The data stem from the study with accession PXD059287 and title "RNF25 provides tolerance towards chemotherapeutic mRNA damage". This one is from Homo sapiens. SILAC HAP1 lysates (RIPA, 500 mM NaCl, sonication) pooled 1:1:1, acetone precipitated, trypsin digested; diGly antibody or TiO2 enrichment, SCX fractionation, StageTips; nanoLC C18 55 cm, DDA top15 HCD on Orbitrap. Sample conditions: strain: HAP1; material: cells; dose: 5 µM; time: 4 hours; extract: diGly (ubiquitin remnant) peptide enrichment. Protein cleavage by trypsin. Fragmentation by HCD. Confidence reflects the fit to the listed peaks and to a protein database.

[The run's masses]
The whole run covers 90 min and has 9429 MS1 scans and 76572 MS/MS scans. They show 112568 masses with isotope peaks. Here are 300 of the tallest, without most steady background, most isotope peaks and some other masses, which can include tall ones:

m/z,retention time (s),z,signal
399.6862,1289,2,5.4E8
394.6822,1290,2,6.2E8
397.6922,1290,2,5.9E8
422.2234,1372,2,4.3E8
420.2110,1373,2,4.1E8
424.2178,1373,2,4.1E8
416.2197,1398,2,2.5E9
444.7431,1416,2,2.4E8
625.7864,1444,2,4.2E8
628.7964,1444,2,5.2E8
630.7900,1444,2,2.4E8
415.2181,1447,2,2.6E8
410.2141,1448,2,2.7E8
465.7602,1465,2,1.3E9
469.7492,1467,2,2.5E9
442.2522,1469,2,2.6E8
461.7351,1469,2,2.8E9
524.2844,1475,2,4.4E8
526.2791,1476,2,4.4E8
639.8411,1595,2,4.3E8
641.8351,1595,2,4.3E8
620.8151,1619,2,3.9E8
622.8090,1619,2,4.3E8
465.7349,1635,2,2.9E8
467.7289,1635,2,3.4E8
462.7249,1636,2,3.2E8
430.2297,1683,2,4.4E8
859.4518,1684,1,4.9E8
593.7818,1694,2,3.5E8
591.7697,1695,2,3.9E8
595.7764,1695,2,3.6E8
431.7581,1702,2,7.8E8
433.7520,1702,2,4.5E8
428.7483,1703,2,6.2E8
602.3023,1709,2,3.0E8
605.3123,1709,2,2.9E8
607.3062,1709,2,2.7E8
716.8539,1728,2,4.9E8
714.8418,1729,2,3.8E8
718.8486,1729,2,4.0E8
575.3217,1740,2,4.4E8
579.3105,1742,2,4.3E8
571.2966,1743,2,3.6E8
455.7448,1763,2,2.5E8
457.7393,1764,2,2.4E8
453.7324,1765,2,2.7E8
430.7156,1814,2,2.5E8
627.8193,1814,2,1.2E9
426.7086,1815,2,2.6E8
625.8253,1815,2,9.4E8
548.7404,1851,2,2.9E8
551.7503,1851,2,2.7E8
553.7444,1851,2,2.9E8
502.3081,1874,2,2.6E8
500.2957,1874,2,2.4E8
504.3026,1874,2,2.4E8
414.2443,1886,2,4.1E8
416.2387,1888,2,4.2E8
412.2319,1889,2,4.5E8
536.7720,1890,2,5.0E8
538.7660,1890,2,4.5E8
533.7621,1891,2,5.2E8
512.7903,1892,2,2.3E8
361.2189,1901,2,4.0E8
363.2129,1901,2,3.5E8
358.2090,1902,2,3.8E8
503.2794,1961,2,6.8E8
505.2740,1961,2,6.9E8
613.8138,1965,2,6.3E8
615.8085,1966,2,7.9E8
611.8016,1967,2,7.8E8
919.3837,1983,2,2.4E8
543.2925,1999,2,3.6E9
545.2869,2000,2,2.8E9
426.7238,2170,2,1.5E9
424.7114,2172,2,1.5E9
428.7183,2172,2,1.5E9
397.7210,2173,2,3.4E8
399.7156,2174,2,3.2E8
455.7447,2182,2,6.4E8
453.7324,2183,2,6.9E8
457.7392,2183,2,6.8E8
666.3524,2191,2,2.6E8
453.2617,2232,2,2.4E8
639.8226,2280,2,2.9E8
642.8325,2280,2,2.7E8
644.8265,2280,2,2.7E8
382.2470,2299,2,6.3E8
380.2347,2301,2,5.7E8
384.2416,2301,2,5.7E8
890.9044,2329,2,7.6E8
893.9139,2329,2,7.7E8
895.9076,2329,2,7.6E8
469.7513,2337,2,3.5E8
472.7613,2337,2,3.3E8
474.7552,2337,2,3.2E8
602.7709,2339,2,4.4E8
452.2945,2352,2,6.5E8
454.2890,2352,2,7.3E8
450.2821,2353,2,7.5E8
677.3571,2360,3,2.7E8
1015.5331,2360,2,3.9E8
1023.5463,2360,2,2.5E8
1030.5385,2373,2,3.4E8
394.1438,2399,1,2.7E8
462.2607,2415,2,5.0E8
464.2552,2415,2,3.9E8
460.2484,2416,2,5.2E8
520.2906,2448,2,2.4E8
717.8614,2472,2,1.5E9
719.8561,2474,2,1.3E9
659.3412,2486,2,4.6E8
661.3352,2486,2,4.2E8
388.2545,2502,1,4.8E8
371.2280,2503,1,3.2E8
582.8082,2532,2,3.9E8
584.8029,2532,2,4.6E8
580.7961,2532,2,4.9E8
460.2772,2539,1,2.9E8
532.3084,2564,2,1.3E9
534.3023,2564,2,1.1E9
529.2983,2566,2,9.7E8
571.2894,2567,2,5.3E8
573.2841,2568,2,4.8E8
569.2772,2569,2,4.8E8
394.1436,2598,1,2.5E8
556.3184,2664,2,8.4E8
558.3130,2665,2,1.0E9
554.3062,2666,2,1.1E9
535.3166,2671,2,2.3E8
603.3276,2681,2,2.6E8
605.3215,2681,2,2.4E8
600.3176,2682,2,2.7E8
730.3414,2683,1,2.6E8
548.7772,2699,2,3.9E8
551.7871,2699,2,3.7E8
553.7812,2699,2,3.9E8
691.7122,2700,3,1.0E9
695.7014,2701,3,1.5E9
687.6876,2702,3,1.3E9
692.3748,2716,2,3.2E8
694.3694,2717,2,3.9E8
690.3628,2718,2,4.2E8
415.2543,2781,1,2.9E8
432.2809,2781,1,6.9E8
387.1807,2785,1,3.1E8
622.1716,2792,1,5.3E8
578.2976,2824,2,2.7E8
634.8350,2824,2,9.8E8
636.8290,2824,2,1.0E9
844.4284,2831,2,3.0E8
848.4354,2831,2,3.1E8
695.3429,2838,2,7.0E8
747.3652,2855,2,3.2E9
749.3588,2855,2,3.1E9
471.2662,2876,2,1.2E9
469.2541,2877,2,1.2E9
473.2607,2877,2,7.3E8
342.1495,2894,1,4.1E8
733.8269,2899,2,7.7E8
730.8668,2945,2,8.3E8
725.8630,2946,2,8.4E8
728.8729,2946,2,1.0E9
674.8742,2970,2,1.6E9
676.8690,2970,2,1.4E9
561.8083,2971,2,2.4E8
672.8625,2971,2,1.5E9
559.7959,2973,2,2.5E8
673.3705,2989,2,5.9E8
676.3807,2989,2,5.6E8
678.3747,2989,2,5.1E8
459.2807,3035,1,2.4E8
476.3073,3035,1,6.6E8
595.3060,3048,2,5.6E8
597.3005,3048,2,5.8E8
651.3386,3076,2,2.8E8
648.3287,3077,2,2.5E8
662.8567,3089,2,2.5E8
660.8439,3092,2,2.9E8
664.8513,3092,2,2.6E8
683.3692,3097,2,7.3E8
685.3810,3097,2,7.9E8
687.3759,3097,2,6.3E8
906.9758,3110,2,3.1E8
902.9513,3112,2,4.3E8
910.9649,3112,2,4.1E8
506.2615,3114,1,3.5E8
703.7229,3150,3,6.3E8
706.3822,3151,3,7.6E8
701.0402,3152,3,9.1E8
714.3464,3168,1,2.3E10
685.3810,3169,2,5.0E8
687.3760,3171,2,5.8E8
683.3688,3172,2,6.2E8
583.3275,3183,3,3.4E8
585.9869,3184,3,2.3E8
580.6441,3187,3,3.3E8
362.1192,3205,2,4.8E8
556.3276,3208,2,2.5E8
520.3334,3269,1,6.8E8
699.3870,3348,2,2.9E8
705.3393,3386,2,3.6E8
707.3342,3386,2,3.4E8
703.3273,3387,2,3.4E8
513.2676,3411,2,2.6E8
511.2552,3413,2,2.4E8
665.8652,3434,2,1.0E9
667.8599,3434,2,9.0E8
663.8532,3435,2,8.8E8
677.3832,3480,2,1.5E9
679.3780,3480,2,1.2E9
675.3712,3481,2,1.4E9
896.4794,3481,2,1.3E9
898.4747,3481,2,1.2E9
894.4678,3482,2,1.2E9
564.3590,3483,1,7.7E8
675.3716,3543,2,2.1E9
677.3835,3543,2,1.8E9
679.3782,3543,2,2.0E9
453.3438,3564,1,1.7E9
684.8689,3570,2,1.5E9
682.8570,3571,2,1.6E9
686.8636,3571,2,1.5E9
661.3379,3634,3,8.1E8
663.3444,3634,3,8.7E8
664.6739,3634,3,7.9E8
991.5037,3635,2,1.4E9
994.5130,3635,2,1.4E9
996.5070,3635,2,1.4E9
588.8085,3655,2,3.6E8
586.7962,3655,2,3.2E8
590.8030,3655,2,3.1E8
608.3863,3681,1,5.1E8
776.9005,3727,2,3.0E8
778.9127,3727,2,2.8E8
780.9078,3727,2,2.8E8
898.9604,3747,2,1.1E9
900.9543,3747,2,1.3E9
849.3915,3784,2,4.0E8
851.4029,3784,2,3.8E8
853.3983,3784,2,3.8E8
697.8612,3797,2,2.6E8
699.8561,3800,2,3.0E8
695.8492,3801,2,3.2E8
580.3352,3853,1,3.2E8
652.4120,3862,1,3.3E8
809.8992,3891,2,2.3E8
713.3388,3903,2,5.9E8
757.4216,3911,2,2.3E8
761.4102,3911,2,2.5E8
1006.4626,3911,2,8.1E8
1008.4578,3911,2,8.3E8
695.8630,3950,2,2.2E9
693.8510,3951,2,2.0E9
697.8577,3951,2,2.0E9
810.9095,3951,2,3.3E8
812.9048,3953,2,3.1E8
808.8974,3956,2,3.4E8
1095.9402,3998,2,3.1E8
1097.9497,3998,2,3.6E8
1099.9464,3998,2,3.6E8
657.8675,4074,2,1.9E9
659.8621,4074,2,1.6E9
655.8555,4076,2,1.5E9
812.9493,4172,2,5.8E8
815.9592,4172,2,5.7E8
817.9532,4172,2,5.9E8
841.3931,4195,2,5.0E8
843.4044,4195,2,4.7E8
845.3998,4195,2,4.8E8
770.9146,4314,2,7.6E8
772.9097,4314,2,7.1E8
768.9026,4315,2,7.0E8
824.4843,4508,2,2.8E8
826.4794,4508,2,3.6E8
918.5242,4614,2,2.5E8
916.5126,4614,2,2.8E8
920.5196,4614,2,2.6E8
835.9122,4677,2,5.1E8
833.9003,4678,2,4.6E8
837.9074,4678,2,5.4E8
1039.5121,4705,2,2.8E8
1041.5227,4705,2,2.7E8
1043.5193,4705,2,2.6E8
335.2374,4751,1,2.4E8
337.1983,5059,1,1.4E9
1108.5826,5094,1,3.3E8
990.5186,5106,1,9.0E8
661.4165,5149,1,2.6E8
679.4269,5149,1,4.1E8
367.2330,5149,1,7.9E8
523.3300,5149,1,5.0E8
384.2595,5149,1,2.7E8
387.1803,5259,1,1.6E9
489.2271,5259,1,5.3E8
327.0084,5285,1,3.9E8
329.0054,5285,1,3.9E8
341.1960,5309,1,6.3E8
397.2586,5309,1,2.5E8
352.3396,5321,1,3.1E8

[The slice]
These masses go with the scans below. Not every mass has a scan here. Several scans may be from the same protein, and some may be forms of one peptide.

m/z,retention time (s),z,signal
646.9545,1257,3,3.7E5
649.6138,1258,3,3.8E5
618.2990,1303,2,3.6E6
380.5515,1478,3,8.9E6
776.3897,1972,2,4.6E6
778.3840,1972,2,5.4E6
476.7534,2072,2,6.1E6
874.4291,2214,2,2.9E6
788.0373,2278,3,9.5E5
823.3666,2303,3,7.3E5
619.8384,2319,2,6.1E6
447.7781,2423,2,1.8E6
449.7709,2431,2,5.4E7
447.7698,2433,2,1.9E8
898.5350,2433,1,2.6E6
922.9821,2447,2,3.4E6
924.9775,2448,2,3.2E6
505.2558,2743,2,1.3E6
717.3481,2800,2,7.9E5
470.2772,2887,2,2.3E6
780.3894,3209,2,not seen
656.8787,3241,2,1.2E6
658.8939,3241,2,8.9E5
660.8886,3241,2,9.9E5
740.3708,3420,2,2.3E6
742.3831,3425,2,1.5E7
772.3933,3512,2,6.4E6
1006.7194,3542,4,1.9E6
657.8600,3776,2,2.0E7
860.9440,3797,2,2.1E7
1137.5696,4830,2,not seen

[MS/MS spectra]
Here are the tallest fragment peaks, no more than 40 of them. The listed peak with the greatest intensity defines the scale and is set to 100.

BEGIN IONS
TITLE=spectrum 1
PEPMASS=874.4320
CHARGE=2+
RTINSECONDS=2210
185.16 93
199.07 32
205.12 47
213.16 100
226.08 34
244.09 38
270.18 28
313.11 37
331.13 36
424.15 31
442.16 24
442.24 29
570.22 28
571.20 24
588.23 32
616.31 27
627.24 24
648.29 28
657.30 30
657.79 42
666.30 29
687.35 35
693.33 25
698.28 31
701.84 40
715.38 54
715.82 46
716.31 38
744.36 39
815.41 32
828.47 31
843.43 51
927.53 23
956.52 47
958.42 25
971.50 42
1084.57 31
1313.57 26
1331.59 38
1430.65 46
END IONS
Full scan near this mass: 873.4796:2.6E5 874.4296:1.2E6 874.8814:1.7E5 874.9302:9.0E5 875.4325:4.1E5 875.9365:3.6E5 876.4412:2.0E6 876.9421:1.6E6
Ions assigned: [(205.12, "y2"), (244.09, "b2"), (331.13, "b3"), (588.23, "b6"), (958.42, "b9"), (1331.59, "b14"), (666.30, "b14++"), (1430.65, "b15"), (715.82, "b15++"), (744.36, "y16-NH3++"), (226.08, "b2-H2O"), (313.11, "b3-H2O"), (442.16, "b4-H2O"), (570.22, "b6-H2O"), (571.20, "b6-NH3"), (627.24, "b7-H2O"), (698.28, "b8-H2O"), (1313.57, "b14-H2O"), (657.30, "b14-H2O++"), (657.79, "b14-NH3++"), (185.16, "internal-VL-CO"), (213.16, "internal-VL"), (270.18, "internal-GVL"), (442.24, "internal-AGAK[+114.0429]")]
Assignment: ENSEGAGAK[+114.0429]ASSAGVLVS (fairly confident)

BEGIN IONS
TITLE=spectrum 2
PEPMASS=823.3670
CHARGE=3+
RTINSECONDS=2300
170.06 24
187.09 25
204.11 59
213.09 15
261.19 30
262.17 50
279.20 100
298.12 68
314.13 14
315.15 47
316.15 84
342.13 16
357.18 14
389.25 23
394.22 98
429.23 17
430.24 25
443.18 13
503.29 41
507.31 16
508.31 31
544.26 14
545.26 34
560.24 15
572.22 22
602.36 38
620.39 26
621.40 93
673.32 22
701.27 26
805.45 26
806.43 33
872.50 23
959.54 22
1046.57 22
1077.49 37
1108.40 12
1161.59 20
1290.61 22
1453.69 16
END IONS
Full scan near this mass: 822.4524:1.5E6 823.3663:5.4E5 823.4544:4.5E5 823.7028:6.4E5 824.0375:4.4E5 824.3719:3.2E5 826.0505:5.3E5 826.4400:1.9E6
Ions assigned: [(389.25, "y2"), (503.29, "y3"), (602.36, "y4"), (872.50, "y7"), (959.54, "y8"), (1046.57, "y9"), (1161.59, "y10"), (1453.69, "y12"), (1077.49, "y18++"), (315.15, "b2"), (298.12, "b2-NH3"), (314.13, "internal-PDT"), (443.18, "internal-PDTE"), (572.22, "internal-PDTEE"), (701.27, "internal-PDTEEE")]
Assignment: WQPDTEEEYEDSSGNVVNK[+114.0429]K (confident)

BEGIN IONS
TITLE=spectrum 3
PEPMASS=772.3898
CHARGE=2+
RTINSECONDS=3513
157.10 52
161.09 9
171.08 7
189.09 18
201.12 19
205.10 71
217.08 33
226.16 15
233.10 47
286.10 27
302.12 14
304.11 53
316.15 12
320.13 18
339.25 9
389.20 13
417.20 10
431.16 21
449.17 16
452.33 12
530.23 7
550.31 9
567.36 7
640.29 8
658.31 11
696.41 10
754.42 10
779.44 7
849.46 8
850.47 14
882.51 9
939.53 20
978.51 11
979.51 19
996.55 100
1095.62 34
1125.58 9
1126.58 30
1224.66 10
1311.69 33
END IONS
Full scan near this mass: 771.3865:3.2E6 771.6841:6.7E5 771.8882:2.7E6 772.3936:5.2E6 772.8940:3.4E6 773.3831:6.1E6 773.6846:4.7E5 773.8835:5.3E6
Ions assigned: [(226.16, "y2"), (339.25, "y3"), (452.33, "y4"), (567.36, "y5"), (696.41, "y6"), (882.51, "y8"), (939.53, "y9"), (996.55, "y10"), (1095.62, "y11"), (1224.66, "y12"), (1311.69, "y13"), (233.10, "b2"), (320.13, "b3"), (449.17, "b4"), (302.12, "b3-H2O"), (431.16, "b4-H2O"), (530.23, "b5-H2O"), (205.10, "a2"), (157.10, "internal-VG"), (189.09, "internal-SE-CO"), (217.08, "internal-SE"), (316.15, "internal-SEV")]
Assignment: TMSEVGGSVEDLIAK[+8.0142] (confident)

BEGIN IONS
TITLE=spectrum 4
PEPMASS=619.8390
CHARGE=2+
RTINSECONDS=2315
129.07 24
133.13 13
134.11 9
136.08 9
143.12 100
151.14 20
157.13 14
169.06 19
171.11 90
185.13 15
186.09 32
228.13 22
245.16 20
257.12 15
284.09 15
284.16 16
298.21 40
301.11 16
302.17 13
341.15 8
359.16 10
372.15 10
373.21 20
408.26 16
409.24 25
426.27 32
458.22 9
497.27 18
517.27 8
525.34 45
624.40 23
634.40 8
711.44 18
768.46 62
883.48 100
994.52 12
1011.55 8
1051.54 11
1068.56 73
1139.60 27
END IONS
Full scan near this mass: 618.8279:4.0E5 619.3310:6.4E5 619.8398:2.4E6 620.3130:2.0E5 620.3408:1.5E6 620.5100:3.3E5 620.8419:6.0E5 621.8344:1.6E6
Ions assigned: [(151.14, "y1"), (298.21, "y2"), (426.27, "y3"), (525.34, "y4"), (624.40, "y5"), (711.44, "y6"), (768.46, "y7"), (883.48, "y8"), (1068.56, "y10"), (1139.60, "y11"), (171.11, "b2"), (228.13, "b3"), (133.13, "y1-H2O"), (134.11, "y1-NH3"), (408.26, "y3-H2O"), (409.24, "y3-NH3"), (994.52, "y9-NH3"), (497.27, "y9-H2O++"), (1051.54, "y10-NH3"), (143.12, "a2"), (129.07, "internal-AG"), (186.09, "internal-GQ"), (257.12, "internal-AGQ"), (301.11, "internal-GQD"), (359.16, "internal-DGSV"), (372.15, "internal-AGQD")]
Assignment: VAGQDGSVVQFK[+4.0251] (confident)

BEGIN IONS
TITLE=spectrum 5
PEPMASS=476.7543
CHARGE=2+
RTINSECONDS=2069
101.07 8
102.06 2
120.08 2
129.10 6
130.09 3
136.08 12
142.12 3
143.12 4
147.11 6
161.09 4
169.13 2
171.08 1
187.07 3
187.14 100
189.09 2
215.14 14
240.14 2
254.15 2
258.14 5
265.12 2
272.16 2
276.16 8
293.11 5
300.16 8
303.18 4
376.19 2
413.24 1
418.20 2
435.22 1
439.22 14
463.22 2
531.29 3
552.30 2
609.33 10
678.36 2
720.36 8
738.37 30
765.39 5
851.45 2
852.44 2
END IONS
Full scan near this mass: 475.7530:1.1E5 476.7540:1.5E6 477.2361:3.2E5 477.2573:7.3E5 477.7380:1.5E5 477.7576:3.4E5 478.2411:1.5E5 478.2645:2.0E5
Ions assigned: [(147.11, "y1"), (276.16, "y2"), (439.22, "y3"), (552.30, "y4"), (609.33, "y5"), (738.37, "y6"), (851.45, "y7"), (215.14, "b2"), (129.10, "y1-H2O"), (130.09, "y1-NH3"), (258.14, "y2-H2O"), (720.36, "y6-H2O"), (187.14, "a2"), (187.07, "internal-EG"), (265.12, "internal-YE-CO"), (293.11, "internal-YE"), (300.16, "internal-IEG"), (413.24, "internal-IEGI"), (463.22, "internal-EGIY"), (102.06, "E immonium"), (136.08, "Y immonium")]
Assignment: TIEGIYEK (confident)
Another precursor seems to contribute: TSSFLDQR (2+), giving b2 189.09, y2 303.18, y3 418.20, y4 531.29, y5 678.36, y6 765.39

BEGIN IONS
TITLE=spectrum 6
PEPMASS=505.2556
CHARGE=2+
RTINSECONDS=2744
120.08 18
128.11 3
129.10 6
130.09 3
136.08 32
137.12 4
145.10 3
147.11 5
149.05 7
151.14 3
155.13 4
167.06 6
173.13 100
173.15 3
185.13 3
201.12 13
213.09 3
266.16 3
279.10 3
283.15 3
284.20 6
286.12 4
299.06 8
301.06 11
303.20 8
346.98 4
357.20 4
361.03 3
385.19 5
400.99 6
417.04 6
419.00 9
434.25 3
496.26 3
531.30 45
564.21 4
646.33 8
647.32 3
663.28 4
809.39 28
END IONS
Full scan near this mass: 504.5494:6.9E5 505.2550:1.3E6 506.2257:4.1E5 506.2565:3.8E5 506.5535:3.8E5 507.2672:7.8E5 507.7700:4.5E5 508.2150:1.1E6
Ions assigned: [(147.11, "y1"), (303.20, "y3"), (434.25, "y4"), (531.30, "y5"), (266.16, "y5++"), (646.33, "y6"), (809.39, "y7"), (201.12, "b2"), (129.10, "y1-H2O"), (130.09, "y1-NH3"), (173.13, "a2"), (496.26, "p-H2O++"), (213.09, "internal-DP"), (279.10, "internal-YD"), (286.12, "internal-PMG"), (385.19, "internal-PMGV"), (136.08, "Y immonium")]
Assignment: SIYDPMGVK (confident)

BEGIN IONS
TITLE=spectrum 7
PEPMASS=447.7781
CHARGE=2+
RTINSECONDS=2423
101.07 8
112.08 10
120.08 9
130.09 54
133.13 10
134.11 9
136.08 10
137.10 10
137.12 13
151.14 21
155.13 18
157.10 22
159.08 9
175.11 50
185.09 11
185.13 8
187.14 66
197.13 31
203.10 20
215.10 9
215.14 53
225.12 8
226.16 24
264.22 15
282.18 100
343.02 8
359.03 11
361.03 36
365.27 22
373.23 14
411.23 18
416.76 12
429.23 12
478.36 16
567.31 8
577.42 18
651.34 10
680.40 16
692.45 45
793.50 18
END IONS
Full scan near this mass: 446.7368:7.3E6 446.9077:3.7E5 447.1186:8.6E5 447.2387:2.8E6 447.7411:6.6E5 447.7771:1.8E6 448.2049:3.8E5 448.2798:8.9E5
Ions assigned: [(151.14, "y1"), (264.22, "y2"), (365.27, "y3"), (478.36, "y4"), (577.42, "y5"), (692.45, "y6"), (793.50, "y7"), (203.10, "b2"), (133.13, "y1-H2O"), (134.11, "y1-NH3"), (185.09, "b2-H2O"), (175.11, "a2"), (429.23, "internal-TDVL")]
Assignment: TTDVLTIK[+4.0251] (confident)

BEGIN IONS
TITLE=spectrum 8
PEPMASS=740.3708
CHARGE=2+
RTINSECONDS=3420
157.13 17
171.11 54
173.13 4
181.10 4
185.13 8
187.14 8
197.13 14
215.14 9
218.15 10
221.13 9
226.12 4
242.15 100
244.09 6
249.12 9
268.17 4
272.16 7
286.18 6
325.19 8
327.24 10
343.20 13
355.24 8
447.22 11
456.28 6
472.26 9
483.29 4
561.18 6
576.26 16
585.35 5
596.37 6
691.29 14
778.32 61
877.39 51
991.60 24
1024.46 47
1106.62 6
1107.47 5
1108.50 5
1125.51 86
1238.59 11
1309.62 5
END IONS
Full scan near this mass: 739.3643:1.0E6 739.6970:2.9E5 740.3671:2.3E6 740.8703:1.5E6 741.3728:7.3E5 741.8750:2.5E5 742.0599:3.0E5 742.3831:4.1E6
Ions assigned: [(218.15, "y2"), (447.22, "y4"), (576.26, "y5"), (691.29, "y6"), (778.32, "y7"), (877.39, "y8"), (1024.46, "y9"), (1125.51, "y10"), (1238.59, "y11"), (1309.62, "y12"), (171.11, "b2"), (242.15, "b3"), (355.24, "b4"), (456.28, "b5"), (327.24, "a4"), (157.13, "internal-LA-CO"), (185.13, "internal-LA"), (187.14, "internal-IT-CO"), (197.13, "internal-IT-H2O"), (215.14, "internal-IT"), (221.13, "internal-TF-CO"), (244.09, "internal-EN"), (249.12, "internal-TF"), (268.17, "internal-AIT-H2O"), (286.18, "internal-AIT")]
Assignment: GLAITFVSDENDAK (confident)

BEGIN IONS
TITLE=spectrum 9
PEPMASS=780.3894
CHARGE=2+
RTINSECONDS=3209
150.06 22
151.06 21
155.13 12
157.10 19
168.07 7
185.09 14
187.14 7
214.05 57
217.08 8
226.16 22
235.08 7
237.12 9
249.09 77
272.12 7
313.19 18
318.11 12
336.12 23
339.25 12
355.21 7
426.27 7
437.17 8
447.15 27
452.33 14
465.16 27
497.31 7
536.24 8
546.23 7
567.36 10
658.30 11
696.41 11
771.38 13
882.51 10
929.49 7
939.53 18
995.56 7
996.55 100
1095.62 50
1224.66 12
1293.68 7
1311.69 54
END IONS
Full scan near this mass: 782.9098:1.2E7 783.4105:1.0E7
Against scan 3, the neutral mass is about 16.00 Da heavier. The peaks in common include that scan's y5, y6, y8, y9, y10, y11, y12 and y13. Shifted by that mass: scan 3's b2 to 249.09, b3 to 336.12, b4 to 465.16.
Ions assigned: [(155.13, "y1"), (226.16, "y2"), (339.25, "y3"), (452.33, "y4"), (567.36, "y5"), (696.41, "y6"), (882.51, "y8"), (939.53, "y9"), (996.55, "y10"), (1095.62, "y11"), (1224.66, "y12"), (1311.69, "y13"), (249.09, "b2"), (336.12, "b3"), (465.16, "b4"), (1293.68, "y13-H2O"), (185.09, "b2-CH4SO"), (272.12, "b3-CH4SO"), (318.11, "b3-H2O"), (447.15, "b4-H2O"), (546.23, "b5-H2O"), (437.17, "a4"), (771.38, "p-H2O++"), (157.10, "internal-VG"), (217.08, "internal-SE"), (235.08, "internal-M[+15.9949]S")]
Assignment: TM[+15.9949]SEVGGSVEDLIAK[+8.0142] (confident)

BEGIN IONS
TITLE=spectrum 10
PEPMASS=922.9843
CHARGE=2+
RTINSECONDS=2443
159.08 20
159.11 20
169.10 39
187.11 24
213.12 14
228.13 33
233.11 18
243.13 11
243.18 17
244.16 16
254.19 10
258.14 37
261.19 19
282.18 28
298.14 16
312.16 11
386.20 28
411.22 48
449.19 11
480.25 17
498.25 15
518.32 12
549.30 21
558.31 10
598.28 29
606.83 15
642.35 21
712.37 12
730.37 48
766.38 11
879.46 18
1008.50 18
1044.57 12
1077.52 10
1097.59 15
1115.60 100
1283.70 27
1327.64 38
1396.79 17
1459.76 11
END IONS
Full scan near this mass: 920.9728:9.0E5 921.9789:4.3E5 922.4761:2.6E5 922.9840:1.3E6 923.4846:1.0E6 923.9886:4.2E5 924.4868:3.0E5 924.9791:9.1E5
Ions assigned: [(233.11, "y2"), (449.19, "y4"), (730.37, "y7"), (1327.64, "y14"), (1459.76, "y15"), (879.46, "y18++"), (159.08, "b2"), (258.14, "b3"), (386.20, "b4"), (518.32, "b5"), (1044.57, "b11"), (1115.60, "b12"), (558.31, "b12++"), (606.83, "b13++"), (1283.70, "b14"), (642.35, "b14++"), (1097.59, "b12-H2O"), (549.30, "b12-H2O++"), (159.11, "internal-SV-CO"), (169.10, "internal-AP"), (187.11, "internal-SV"), (228.13, "internal-VQ"), (243.13, "internal-IE"), (261.19, "internal-QK[+4.0251]"), (282.18, "internal-PAI"), (411.22, "internal-PAIE"), (498.25, "internal-PAIES")]
Assignment: SAVQK[+4.0251]PPSTGSAPAIESVD (confident)

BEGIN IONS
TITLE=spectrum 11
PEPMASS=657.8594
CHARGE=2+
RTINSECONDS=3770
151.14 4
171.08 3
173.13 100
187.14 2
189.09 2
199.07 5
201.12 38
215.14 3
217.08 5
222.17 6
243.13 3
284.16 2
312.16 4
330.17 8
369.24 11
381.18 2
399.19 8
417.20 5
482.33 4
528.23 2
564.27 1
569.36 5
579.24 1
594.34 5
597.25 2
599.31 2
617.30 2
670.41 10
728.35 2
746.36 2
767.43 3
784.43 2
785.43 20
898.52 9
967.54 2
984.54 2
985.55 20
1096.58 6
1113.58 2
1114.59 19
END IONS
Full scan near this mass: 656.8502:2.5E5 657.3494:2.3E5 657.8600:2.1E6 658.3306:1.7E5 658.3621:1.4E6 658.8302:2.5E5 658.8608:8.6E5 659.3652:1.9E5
Ions assigned: [(151.14, "y1"), (222.17, "y2"), (369.24, "y3"), (482.33, "y4"), (569.36, "y5"), (670.41, "y6"), (785.43, "y7"), (898.52, "y8"), (985.55, "y9"), (1114.59, "y10"), (201.12, "b2"), (330.17, "b3"), (417.20, "b4"), (746.36, "b7"), (767.43, "y7-H2O"), (967.54, "y9-H2O"), (1096.58, "y10-H2O"), (312.16, "b3-H2O"), (399.19, "b4-H2O"), (728.35, "b7-H2O"), (173.13, "a2"), (171.08, "internal-TS-H2O"), (189.09, "internal-TS"), (199.07, "internal-ES-H2O"), (215.14, "internal-LE-CO"), (217.08, "internal-ES"), (243.13, "internal-LE")]
Assignment: SLESLDTSLFAK[+4.0251] (confident)

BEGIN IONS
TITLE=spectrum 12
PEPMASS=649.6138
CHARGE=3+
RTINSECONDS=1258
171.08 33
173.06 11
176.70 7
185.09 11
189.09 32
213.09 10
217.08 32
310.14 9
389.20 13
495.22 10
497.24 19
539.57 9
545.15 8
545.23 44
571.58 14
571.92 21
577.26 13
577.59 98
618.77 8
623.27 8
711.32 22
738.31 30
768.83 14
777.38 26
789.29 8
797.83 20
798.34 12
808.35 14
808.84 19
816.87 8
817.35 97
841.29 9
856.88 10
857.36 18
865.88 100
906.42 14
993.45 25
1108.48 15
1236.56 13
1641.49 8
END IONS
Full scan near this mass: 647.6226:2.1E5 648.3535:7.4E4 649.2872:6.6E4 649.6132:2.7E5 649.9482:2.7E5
Ions assigned: [(777.38, "y5"), (389.20, "y5++"), (906.42, "y6"), (993.45, "y7"), (497.24, "y7++"), (1108.48, "y8"), (1236.56, "y9"), (618.77, "y9++"), (711.32, "y11++"), (768.83, "y12++"), (817.35, "y13++"), (865.88, "y14++"), (577.59, "y14+++"), (217.08, "b2"), (808.35, "y13-H2O++"), (808.84, "y13-NH3++"), (856.88, "y14-H2O++"), (857.36, "y14-NH3++"), (189.09, "a2"), (173.06, "internal-DG"), (185.09, "internal-DP-CO"), (213.09, "internal-DP"), (310.14, "internal-DPP"), (495.22, "internal-PPDGQ")]
Assignment: TDPPDGQQDSEC[+125.0477]NR[+10.0083]NK[+8.0142] (fairly confident)

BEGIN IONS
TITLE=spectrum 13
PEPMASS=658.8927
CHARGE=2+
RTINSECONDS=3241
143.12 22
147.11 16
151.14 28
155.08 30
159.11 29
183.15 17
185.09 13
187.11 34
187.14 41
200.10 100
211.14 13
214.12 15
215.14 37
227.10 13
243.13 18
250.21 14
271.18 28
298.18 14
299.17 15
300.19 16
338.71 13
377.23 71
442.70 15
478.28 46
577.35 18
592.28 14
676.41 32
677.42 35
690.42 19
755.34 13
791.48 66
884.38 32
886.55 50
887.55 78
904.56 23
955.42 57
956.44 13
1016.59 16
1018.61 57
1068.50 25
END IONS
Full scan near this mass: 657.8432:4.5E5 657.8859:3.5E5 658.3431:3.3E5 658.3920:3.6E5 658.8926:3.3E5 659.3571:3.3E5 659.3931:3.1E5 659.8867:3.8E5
Ions assigned: [(151.14, "y1"), (377.23, "y3"), (478.28, "y4"), (577.35, "y5"), (791.48, "y7"), (904.56, "y8"), (1018.61, "y9"), (200.10, "b3"), (299.17, "b4"), (886.55, "y8-H2O"), (271.18, "a4"), (187.14, "internal-LT-CO"), (214.12, "internal-VN"), (215.14, "internal-LT"), (227.10, "internal-PE"), (298.18, "internal-VTP")]
Assignment: GAAVNLTLVTPEK[+4.0251] (confident)

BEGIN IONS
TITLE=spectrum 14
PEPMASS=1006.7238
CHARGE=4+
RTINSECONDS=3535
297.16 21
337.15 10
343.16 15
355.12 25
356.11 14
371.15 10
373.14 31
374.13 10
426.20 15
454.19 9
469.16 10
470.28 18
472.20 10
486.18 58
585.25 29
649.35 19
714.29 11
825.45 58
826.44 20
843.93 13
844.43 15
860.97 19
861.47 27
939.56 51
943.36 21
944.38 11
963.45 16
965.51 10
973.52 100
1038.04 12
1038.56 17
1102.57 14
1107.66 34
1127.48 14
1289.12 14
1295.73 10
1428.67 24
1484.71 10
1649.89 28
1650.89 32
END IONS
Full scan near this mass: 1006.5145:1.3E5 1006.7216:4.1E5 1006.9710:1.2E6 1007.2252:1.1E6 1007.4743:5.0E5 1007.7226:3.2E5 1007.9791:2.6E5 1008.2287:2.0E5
Ions assigned: [(939.56, "y7"), (470.28, "y7++"), (1107.66, "y9"), (1295.73, "y11"), (1649.89, "y14"), (825.45, "y14++"), (860.97, "y15++"), (973.52, "y17++"), (649.35, "y17+++"), (1038.04, "y18++"), (1102.57, "y19++"), (1289.12, "y22++"), (1484.71, "y25++"), (371.15, "b3"), (486.18, "b4"), (585.25, "b5"), (714.29, "b6"), (943.36, "b8"), (469.16, "b4-NH3"), (343.16, "a3"), (297.16, "internal-PQA"), (373.14, "internal-EQD"), (426.20, "internal-EPQA"), (472.20, "internal-EQDV"), (861.47, "y15++ isotope"), (1650.89, "y14 isotope")]
Assignment: [+42.0106]-AEQDVENDLLDYDEEEEPQAPQESTPAPPKK[+114.0429]DIK (tentative); else [+42.0106]-AEQDVENDLLDYDEEEEPQAPQESTPAPPK[+114.0429]KDIK (tentative)

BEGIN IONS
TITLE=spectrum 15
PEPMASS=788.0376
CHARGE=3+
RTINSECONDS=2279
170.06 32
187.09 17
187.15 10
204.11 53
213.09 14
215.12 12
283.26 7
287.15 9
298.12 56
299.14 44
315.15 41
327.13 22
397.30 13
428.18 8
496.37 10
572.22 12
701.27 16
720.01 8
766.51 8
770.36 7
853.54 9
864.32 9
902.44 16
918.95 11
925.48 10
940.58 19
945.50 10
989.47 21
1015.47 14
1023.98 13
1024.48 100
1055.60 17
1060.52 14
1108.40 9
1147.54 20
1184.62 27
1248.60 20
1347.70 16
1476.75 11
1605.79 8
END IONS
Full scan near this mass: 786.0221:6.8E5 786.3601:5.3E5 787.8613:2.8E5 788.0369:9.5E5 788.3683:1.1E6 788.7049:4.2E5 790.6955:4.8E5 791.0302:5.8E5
Compared with scan 2, the neutral mass is about 105.99 Da lighter. Recurring here: scan 2's b2. Shifted by that mass: scan 2's y2 to 283.26, y3 to 397.30, y4 to 496.37, y7 to 766.51, y8 to 853.54.
Ions assigned: [(283.26, "y2"), (397.30, "y3"), (496.37, "y4"), (766.51, "y7"), (853.54, "y8"), (940.58, "y9"), (1055.60, "y10"), (1184.62, "y11"), (1347.70, "y12"), (1476.75, "y13"), (1605.79, "y14"), (1024.48, "y18++"), (315.15, "b2"), (1015.47, "y18-H2O++"), (298.12, "b2-NH3"), (287.15, "a2"), (213.09, "internal-PD"), (572.22, "internal-PDTEE"), (701.27, "internal-PDTEEE")]
Assignment: WQPDTEEEYEDSSGNVVNK[+4.0251]K[+4.0251] (confident)

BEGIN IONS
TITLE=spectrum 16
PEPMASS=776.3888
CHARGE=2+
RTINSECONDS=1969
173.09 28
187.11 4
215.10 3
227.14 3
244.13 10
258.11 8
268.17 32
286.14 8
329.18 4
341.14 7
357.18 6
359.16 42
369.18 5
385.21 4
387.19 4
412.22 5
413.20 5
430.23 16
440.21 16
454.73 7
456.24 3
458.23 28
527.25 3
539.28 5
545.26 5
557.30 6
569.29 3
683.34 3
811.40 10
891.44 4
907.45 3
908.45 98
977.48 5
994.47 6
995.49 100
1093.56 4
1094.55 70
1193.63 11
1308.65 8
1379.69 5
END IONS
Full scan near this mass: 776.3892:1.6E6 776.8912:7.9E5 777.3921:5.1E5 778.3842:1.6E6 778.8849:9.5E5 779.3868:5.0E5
Ions assigned: [(268.17, "y2"), (569.29, "y5"), (683.34, "y6"), (811.40, "y8"), (908.45, "y9"), (454.73, "y9++"), (995.49, "y10"), (1094.55, "y11"), (1193.63, "y12"), (1308.65, "y13"), (1379.69, "y14"), (173.09, "b2"), (244.13, "b3"), (359.16, "b4"), (458.23, "b5"), (557.30, "b6"), (977.48, "y10-H2O"), (341.14, "b4-H2O"), (440.21, "b5-H2O"), (539.28, "b6-H2O"), (430.23, "a5"), (187.11, "internal-VS"), (215.10, "internal-DV"), (258.11, "internal-AAD"), (286.14, "internal-ADV"), (357.18, "internal-AADV"), (385.21, "internal-ADVV")]
Assignment: TAADVVSPGANSVDSR[+6.0201] (confident)

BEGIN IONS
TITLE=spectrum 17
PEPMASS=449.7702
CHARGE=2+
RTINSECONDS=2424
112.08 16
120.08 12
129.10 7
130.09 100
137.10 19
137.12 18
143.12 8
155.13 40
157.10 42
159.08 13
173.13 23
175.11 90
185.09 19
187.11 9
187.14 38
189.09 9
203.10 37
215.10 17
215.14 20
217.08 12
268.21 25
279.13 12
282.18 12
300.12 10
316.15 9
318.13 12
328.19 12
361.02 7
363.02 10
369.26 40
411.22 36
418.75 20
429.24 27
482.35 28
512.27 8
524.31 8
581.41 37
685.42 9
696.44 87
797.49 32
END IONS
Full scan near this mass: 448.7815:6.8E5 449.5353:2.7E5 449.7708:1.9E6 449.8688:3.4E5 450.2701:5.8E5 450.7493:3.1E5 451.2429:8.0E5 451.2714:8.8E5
Against scan 7, this peptide measures about 3.98 Da heavier. Shared peaks include that scan's b2. Shifted by that mass: that scan's y1 to 155.13, y2 to 268.21, y3 to 369.26, y4 to 482.35, y5 to 581.41.
Ions assigned: [(155.13, "y1"), (268.21, "y2"), (369.26, "y3"), (482.35, "y4"), (581.41, "y5"), (696.44, "y6"), (797.49, "y7"), (203.10, "b2"), (318.13, "b3"), (137.12, "y1-H2O"), (185.09, "b2-H2O"), (300.12, "b3-H2O"), (512.27, "b5-H2O"), (175.11, "a2"), (187.11, "internal-DV-CO"), (187.14, "internal-LT-CO"), (189.09, "internal-TD-CO"), (215.10, "internal-DV"), (215.14, "internal-LT"), (217.08, "internal-TD"), (316.15, "internal-TDV"), (328.19, "internal-DVL"), (429.24, "internal-TDVL")]
Assignment: TTDVLTIK[+8.0142] (confident)

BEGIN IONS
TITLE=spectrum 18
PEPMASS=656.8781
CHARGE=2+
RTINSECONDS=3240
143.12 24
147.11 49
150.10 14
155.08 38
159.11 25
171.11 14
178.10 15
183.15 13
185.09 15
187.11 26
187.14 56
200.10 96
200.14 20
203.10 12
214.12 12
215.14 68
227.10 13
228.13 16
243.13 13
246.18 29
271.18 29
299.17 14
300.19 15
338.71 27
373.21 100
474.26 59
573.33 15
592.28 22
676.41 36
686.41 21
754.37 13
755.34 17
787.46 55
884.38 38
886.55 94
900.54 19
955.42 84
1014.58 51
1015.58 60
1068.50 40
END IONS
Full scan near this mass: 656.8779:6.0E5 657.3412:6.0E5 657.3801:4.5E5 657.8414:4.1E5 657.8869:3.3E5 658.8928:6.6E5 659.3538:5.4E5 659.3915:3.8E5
Against scan 13, this peptide measures about 4.03 Da lighter. The peaks in common include scan 13's b3 and b4. Moved by the same mass: scan 13's y1 to 147.11, y3 to 373.21, y4 to 474.26, y5 to 573.33, y7 to 787.46.
Ions assigned: [(147.11, "y1"), (373.21, "y3"), (474.26, "y4"), (573.33, "y5"), (686.41, "y6"), (787.46, "y7"), (900.54, "y8"), (1014.58, "y9"), (200.10, "b3"), (299.17, "b4"), (271.18, "a4"), (1015.58, "y9 isotope")]
Assignment: GAAVNLTLVTPEK (confident)

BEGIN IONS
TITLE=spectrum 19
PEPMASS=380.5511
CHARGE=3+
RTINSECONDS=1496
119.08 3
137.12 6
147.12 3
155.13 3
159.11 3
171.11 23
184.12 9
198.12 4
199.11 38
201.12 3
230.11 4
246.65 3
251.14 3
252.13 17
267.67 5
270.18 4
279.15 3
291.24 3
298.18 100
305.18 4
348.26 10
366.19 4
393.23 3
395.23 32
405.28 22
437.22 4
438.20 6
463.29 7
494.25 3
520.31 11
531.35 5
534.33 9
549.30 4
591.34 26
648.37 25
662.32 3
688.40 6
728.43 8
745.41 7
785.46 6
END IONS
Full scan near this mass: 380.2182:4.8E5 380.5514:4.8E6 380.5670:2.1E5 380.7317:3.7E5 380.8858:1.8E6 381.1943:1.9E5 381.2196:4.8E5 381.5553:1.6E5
Ions assigned: [(155.13, "y1"), (648.37, "y4"), (745.41, "y5"), (395.23, "b3"), (198.12, "b3++"), (246.65, "b4++"), (591.34, "b5"), (137.12, "y1-H2O"), (201.12, "a2"), (494.25, "internal-VC[+125.0477]R[+10.0083]")]
Assignment: DIR[+10.0083]PVC[+125.0477]R[+10.0083]K[+8.0142] (doubtful)

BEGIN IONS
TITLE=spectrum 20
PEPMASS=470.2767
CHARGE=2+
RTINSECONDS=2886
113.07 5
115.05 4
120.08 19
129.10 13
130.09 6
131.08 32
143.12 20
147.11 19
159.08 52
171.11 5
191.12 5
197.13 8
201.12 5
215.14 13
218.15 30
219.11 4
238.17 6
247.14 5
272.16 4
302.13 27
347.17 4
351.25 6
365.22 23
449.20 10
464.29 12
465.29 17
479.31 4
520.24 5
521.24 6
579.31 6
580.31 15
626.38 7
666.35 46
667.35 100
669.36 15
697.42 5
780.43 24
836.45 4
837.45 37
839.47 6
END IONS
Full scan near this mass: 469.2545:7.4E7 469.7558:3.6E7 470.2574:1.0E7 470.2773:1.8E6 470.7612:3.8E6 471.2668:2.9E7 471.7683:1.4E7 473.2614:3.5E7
Ions assigned: [(238.17, "y2"), (351.25, "y3"), (479.31, "y4"), (626.38, "y5"), (697.42, "y6"), (215.14, "a2"), (120.08, "F immonium")]
Assignment: ELAFQISK[+4.0251] (fairly confident)

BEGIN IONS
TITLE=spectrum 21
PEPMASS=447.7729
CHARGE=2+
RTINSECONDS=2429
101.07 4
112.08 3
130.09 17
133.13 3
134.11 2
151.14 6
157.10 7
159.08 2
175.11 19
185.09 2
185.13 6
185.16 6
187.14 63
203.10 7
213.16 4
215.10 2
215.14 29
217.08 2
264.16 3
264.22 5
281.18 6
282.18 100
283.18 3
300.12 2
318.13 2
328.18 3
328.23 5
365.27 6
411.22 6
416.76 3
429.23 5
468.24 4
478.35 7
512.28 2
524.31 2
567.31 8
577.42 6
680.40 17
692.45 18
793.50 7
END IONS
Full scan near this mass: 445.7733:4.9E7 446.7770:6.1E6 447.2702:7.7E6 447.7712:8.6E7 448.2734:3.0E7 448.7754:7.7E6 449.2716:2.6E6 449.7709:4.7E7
The same precursor as scan 7 and at about the same time. Recurring here: that scan's b2, y1, y2, y3, y4, y5, y6 and y7.
Ions assigned: [(151.14, "y1"), (264.22, "y2"), (365.27, "y3"), (478.35, "y4"), (577.42, "y5"), (692.45, "y6"), (793.50, "y7"), (203.10, "b2"), (318.13, "b3"), (133.13, "y1-H2O"), (134.11, "y1-NH3"), (185.09, "b2-H2O"), (300.12, "b3-H2O"), (512.28, "b5-H2O"), (175.11, "a2"), (328.18, "internal-DVL"), (429.23, "internal-TDVL")]
Assignment: TTDVLTIK[+4.0251] (fairly confident)

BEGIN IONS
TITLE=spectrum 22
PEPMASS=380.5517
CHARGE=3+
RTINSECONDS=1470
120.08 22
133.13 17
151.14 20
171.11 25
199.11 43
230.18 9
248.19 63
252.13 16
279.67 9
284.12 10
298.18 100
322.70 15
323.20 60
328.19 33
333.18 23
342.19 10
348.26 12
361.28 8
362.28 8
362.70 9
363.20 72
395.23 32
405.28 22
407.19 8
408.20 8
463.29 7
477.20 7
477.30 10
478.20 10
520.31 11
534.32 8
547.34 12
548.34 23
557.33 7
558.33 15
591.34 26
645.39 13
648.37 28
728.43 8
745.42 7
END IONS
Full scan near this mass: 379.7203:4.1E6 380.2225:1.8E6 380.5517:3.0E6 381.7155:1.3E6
Ions assigned: no ion series assigned
Assignment: no confident match

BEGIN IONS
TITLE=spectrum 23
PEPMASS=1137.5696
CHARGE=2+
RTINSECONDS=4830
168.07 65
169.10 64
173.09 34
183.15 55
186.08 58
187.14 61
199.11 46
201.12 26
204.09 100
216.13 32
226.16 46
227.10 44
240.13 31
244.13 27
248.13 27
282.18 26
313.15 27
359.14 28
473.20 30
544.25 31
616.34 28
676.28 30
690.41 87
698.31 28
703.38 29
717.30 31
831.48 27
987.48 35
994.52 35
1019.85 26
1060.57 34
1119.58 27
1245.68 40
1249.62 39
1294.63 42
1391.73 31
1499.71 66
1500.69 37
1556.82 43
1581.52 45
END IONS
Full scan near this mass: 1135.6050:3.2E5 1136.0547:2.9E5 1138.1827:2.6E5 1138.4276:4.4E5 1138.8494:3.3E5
Ions assigned: no ion series assigned
Assignment: no confident match

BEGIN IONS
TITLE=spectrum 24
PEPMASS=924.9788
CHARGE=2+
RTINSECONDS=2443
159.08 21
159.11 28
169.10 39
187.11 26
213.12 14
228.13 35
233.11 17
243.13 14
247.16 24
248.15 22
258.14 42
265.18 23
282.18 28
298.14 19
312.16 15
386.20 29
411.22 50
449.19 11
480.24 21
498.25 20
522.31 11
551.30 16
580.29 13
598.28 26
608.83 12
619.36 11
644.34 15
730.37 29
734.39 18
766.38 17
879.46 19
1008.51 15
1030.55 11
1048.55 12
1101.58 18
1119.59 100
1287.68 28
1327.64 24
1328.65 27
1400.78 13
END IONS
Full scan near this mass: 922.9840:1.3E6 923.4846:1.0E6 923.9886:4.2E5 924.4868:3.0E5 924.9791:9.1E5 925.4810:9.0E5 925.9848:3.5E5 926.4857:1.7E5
Compared with scan 10, the neutral mass is about 3.99 Da heavier. Shared peaks include that scan's b2, b3, b4, y2, y4, y7 and y14. Shifted by that mass, divided by the ion's charge: that scan's b5 to 522.31, b11 to 1048.55, b12 to 1119.59, b13++ to 608.83, b14 to 1287.68.
Ions assigned: [(233.11, "y2"), (449.19, "y4"), (730.37, "y7"), (1327.64, "y14"), (159.08, "b2"), (258.14, "b3"), (386.20, "b4"), (522.31, "b5"), (619.36, "b6"), (1048.55, "b11"), (1119.59, "b12"), (608.83, "b13++"), (1287.68, "b14"), (644.34, "b14++"), (1400.78, "b15"), (1030.55, "b11-H2O"), (1101.58, "b12-H2O"), (551.30, "b12-H2O++"), (159.11, "internal-SV-CO"), (169.10, "internal-AP"), (187.11, "internal-SV"), (228.13, "internal-VQ"), (243.13, "internal-IE"), (265.18, "internal-QK[+8.0142]"), (282.18, "internal-PAI"), (411.22, "internal-PAIE"), (498.25, "internal-PAIES"), (1328.65, "y14 isotope")]
Assignment: SAVQK[+8.0142]PPSTGSAPAIESVD (confident)

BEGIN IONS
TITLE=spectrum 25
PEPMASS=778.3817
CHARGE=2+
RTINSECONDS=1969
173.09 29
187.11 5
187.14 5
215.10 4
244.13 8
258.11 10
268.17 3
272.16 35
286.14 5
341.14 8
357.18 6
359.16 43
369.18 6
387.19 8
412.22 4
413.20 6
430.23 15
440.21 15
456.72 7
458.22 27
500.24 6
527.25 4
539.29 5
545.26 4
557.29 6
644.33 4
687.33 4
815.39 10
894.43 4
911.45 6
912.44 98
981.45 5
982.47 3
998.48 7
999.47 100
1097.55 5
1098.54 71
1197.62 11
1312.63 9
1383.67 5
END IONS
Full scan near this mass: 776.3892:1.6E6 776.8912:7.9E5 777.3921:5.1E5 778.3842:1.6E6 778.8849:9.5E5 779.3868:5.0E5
Compared with scan 16, this peptide measures about 3.99 Da heavier. Recurring here: scan 16's b2, b3, b4, b5 and b6. Shifted by that mass, divided by the ion's charge: that scan's y2 to 272.16, y6 to 687.33, y8 to 815.39, y9 to 912.44, y9++ to 456.72.
Ions assigned: [(272.16, "y2"), (387.19, "y3"), (687.33, "y6"), (815.39, "y8"), (912.44, "y9"), (456.72, "y9++"), (999.47, "y10"), (500.24, "y10++"), (1098.54, "y11"), (1197.62, "y12"), (1312.63, "y13"), (1383.67, "y14"), (173.09, "b2"), (244.13, "b3"), (359.16, "b4"), (458.22, "b5"), (557.29, "b6"), (644.33, "b7"), (369.18, "y3-H2O"), (894.43, "y9-H2O"), (981.45, "y10-H2O"), (341.14, "b4-H2O"), (440.21, "b5-H2O"), (539.29, "b6-H2O"), (430.23, "a5"), (187.11, "internal-VS"), (215.10, "internal-DV"), (258.11, "internal-AAD"), (286.14, "internal-ADV"), (357.18, "internal-AADV")]
Assignment: TAADVVSPGANSVDSR[+10.0083] (confident)

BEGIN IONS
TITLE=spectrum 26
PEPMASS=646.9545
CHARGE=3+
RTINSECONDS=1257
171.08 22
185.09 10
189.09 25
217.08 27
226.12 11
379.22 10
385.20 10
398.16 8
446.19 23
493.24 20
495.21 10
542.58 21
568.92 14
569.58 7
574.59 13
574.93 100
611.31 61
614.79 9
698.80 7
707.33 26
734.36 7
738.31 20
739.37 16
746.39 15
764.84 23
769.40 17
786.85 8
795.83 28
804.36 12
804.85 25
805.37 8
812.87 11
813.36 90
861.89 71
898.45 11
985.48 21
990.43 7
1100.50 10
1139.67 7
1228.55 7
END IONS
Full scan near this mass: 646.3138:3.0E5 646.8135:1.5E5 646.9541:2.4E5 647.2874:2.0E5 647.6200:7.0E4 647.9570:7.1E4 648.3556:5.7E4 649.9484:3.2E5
Compared with scan 12, this peptide measures about 7.98 Da lighter. The peaks in common include that scan's b2. Moved by the same mass, divided by the ion's charge: that scan's y5 to 769.40, y5++ to 385.20, y6 to 898.45, y7 to 985.48, y7++ to 493.24.
Ions assigned: [(769.40, "y5"), (385.20, "y5++"), (898.45, "y6"), (985.48, "y7"), (493.24, "y7++"), (1100.50, "y8"), (1228.55, "y9"), (614.79, "y9++"), (707.33, "y11++"), (764.84, "y12++"), (813.36, "y13++"), (542.58, "y13+++"), (861.89, "y14++"), (574.93, "y14+++"), (217.08, "b2"), (698.80, "y11-NH3++"), (804.36, "y13-H2O++"), (804.85, "y13-NH3++"), (189.09, "a2"), (398.16, "internal-PDGQ")]
Assignment: TDPPDGQQDSEC[+125.0477]NR[+6.0201]NK[+4.0251] (fairly confident)

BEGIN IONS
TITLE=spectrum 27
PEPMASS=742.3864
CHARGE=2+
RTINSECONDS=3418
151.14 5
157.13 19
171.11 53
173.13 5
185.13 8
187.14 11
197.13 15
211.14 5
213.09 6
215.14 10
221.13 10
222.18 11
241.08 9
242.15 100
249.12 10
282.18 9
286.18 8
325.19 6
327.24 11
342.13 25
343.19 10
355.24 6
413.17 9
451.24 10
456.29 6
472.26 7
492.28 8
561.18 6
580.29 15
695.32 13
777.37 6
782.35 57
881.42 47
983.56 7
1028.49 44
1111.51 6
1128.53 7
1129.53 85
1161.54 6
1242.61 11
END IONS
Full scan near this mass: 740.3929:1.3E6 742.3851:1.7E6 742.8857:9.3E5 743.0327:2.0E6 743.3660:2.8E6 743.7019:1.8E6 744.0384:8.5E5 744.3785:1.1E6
Against scan 8, this peptide measures about 4.03 Da heavier. Recurring here: that scan's b2, b3, b4 and b5. Shifted by that mass: scan 8's y2 to 222.18, y4 to 451.24, y5 to 580.29, y6 to 695.32, y7 to 782.35.
Ions assigned: [(151.14, "y1"), (222.18, "y2"), (451.24, "y4"), (580.29, "y5"), (695.32, "y6"), (782.35, "y7"), (881.42, "y8"), (1028.49, "y9"), (1129.53, "y10"), (1242.61, "y11"), (171.11, "b2"), (242.15, "b3"), (355.24, "b4"), (456.29, "b5"), (1111.51, "y10-H2O"), (327.24, "a4"), (157.13, "internal-LA-CO"), (185.13, "internal-LA"), (187.14, "internal-IT-CO"), (197.13, "internal-IT-H2O"), (215.14, "internal-IT"), (221.13, "internal-TF-CO"), (249.12, "internal-TF"), (286.18, "internal-AIT")]
Assignment: GLAITFVSDENDAK[+4.0251] (confident)

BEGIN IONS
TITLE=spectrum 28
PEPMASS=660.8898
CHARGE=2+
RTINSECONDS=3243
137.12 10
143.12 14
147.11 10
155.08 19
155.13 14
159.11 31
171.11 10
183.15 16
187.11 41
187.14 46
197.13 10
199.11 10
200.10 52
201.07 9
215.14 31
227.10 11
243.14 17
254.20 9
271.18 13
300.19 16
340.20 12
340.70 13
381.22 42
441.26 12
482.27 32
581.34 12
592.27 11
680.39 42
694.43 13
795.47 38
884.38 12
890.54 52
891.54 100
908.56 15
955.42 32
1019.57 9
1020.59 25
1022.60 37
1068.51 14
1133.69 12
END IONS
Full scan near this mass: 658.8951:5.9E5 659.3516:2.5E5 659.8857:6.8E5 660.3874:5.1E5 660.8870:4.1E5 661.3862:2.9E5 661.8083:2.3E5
Against scan 18, this peptide measures about 8.02 Da heavier. The peaks in common include that scan's b3. Shifted by that mass: scan 18's y3 to 381.22, y4 to 482.27, y5 to 581.34, y6 to 694.43, y7 to 795.47.
Ions assigned: [(155.13, "y1"), (381.22, "y3"), (482.27, "y4"), (581.34, "y5"), (694.43, "y6"), (795.47, "y7"), (908.56, "y8"), (1022.60, "y9"), (200.10, "b3"), (137.12, "y1-H2O"), (890.54, "y8-H2O"), (891.54, "y8-NH3"), (143.12, "internal-AV-CO"), (171.11, "internal-AV"), (187.14, "internal-LT-CO"), (197.13, "internal-LT-H2O"), (199.11, "internal-TP"), (215.14, "internal-LT"), (227.10, "internal-PE")]
Assignment: GAAVNLTLVTPEK[+8.0142] (fairly confident)

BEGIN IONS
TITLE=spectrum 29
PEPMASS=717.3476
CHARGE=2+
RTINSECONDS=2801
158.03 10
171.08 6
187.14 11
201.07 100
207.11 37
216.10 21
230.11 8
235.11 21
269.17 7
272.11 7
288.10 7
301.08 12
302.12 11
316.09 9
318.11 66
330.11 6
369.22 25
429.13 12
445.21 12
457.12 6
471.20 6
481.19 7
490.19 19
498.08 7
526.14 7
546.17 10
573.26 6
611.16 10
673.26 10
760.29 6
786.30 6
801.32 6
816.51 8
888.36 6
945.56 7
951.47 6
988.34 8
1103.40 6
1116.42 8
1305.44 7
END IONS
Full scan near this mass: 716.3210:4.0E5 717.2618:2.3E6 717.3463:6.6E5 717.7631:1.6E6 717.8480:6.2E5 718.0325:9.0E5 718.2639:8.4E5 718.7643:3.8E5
Ions assigned: no ion series assigned
Assignment: no reliable match

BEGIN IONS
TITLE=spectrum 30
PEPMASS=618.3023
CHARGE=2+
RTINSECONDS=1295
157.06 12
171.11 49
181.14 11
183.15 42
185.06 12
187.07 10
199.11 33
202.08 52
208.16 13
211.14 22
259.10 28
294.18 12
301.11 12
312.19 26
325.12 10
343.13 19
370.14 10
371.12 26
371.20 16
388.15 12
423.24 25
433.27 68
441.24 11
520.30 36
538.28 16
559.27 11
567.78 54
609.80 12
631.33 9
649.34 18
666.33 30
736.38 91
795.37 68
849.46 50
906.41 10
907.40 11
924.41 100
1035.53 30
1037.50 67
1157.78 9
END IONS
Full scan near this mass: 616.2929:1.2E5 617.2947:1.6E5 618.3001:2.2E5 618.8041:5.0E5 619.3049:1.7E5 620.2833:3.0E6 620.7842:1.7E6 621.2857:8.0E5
Ions assigned: [(181.14, "y1"), (423.24, "y3"), (538.28, "y4"), (666.33, "y5"), (795.37, "y6"), (924.41, "y7"), (1037.50, "y8"), (567.78, "y9++"), (199.11, "b2"), (312.19, "b3"), (441.24, "b4"), (906.41, "y7-H2O"), (559.27, "y9-NH3++"), (294.18, "b3-H2O"), (171.11, "a2"), (183.15, "internal-PL-CO"), (211.14, "internal-PL")]
Assignment: TPLEEQDQNR[+6.0201] (confident)

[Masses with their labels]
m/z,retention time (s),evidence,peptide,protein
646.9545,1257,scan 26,TDPPDGQQDSEC[+125.0477]NR[+6.0201]NK[+4.0251],TXLNG
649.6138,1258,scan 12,TDPPDGQQDSEC[+125.0477]NR[+10.0083]NK[+8.0142],TXLNG
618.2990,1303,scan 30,TPLEEQDQNR[+6.0201],TUBGCP5
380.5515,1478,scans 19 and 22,DIR[+10.0083]PVC[+125.0477]R[+10.0083]K[+8.0142] (only a guess),"DDX39A, if the peptide is right"
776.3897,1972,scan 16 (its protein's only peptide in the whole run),TAADVVSPGANSVDSR[+6.0201],OTUD4 (rests on one peptide)
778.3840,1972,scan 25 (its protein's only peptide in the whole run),TAADVVSPGANSVDSR[+10.0083],OTUD4 (rests on one peptide)
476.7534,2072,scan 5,TIEGIYEK,TUBGCP5
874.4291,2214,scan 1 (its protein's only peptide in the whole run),ENSEGAGAK[+114.0429]ASSAGVLVS,PFDN2 (rests on one peptide)
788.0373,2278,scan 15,WQPDTEEEYEDSSGNVVNK[+4.0251]K[+4.0251],SF3A3
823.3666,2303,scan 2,WQPDTEEEYEDSSGNVVNK[+114.0429]K,SF3A3
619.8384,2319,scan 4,VAGQDGSVVQFK[+4.0251],SUMO2 (or a close relative)
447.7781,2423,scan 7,TTDVLTIK[+4.0251],MRPS35
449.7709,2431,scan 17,TTDVLTIK[+8.0142],MRPS35
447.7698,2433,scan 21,TTDVLTIK[+4.0251],MRPS35
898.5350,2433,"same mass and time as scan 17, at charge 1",TTDVLTIK[+8.0142],MRPS35
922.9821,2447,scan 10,SAVQK[+4.0251]PPSTGSAPAIESVD,TXLNG
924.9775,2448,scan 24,SAVQK[+8.0142]PPSTGSAPAIESVD,TXLNG
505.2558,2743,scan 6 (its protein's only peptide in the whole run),SIYDPMGVK,TASOR (rests on one peptide)
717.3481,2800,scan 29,not assigned,-
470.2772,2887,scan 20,ELAFQISK[+4.0251],DDX39A (or a close relative)
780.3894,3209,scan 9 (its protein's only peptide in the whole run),TM[+15.9949]SEVGGSVEDLIAK[+8.0142],CTSD (rests on one peptide)
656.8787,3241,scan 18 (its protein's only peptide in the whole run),GAAVNLTLVTPEK,SLC25A22 (or a close relative) (rests on one peptide)
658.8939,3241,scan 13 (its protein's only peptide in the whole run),GAAVNLTLVTPEK[+4.0251],SLC25A22 (or a close relative) (rests on one peptide)
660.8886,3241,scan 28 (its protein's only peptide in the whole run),GAAVNLTLVTPEK[+8.0142],SLC25A22 (or a close relative) (rests on one peptide)
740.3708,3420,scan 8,GLAITFVSDENDAK,DDX39A (or a close relative)
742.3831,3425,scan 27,GLAITFVSDENDAK[+4.0251],DDX39A (or a close relative)
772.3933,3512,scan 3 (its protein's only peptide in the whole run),TMSEVGGSVEDLIAK[+8.0142],CTSD (rests on one peptide)
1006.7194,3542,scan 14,[+42.0106]-AEQDVENDLLDYDEEEEPQAPQESTPAPPKK[+114.0429]DIK (site uncertain),DDX39A
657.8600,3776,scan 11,SLESLDTSLFAK[+4.0251],SF3A3
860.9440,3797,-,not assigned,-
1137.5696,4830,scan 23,not assigned,-

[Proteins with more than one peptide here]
- Scans 2, 11 and 15: 2 peptides of Splicing factor 3A subunit 3 (SF3A3, Q12874). These scans cover residues 292-303 and 471-490 of its 501 residues.
- Scans 5 and 30: 2 peptides of Gamma-tubulin complex component 5 (TUBGCP5, Q96RT8). These scans cover residues 64-71 and 189-198 of its 1024 residues.
- Scans 8, 14, 20 and 27: 3 peptides of ATP-dependent RNA helicase DDX39A (DDX39A, O00148). These scans cover residues 2-35, 123-130 and 384-397 of its 427 residues. 2 of the peptides could also come from a close relative. Scan 19 may belong here too.
- Scans 10, 12, 24 and 26: 2 peptides of Gamma-taxilin (TXLNG, Q9NUQ3). These scans cover residues 116-131 and 510-528 of its 528 residues.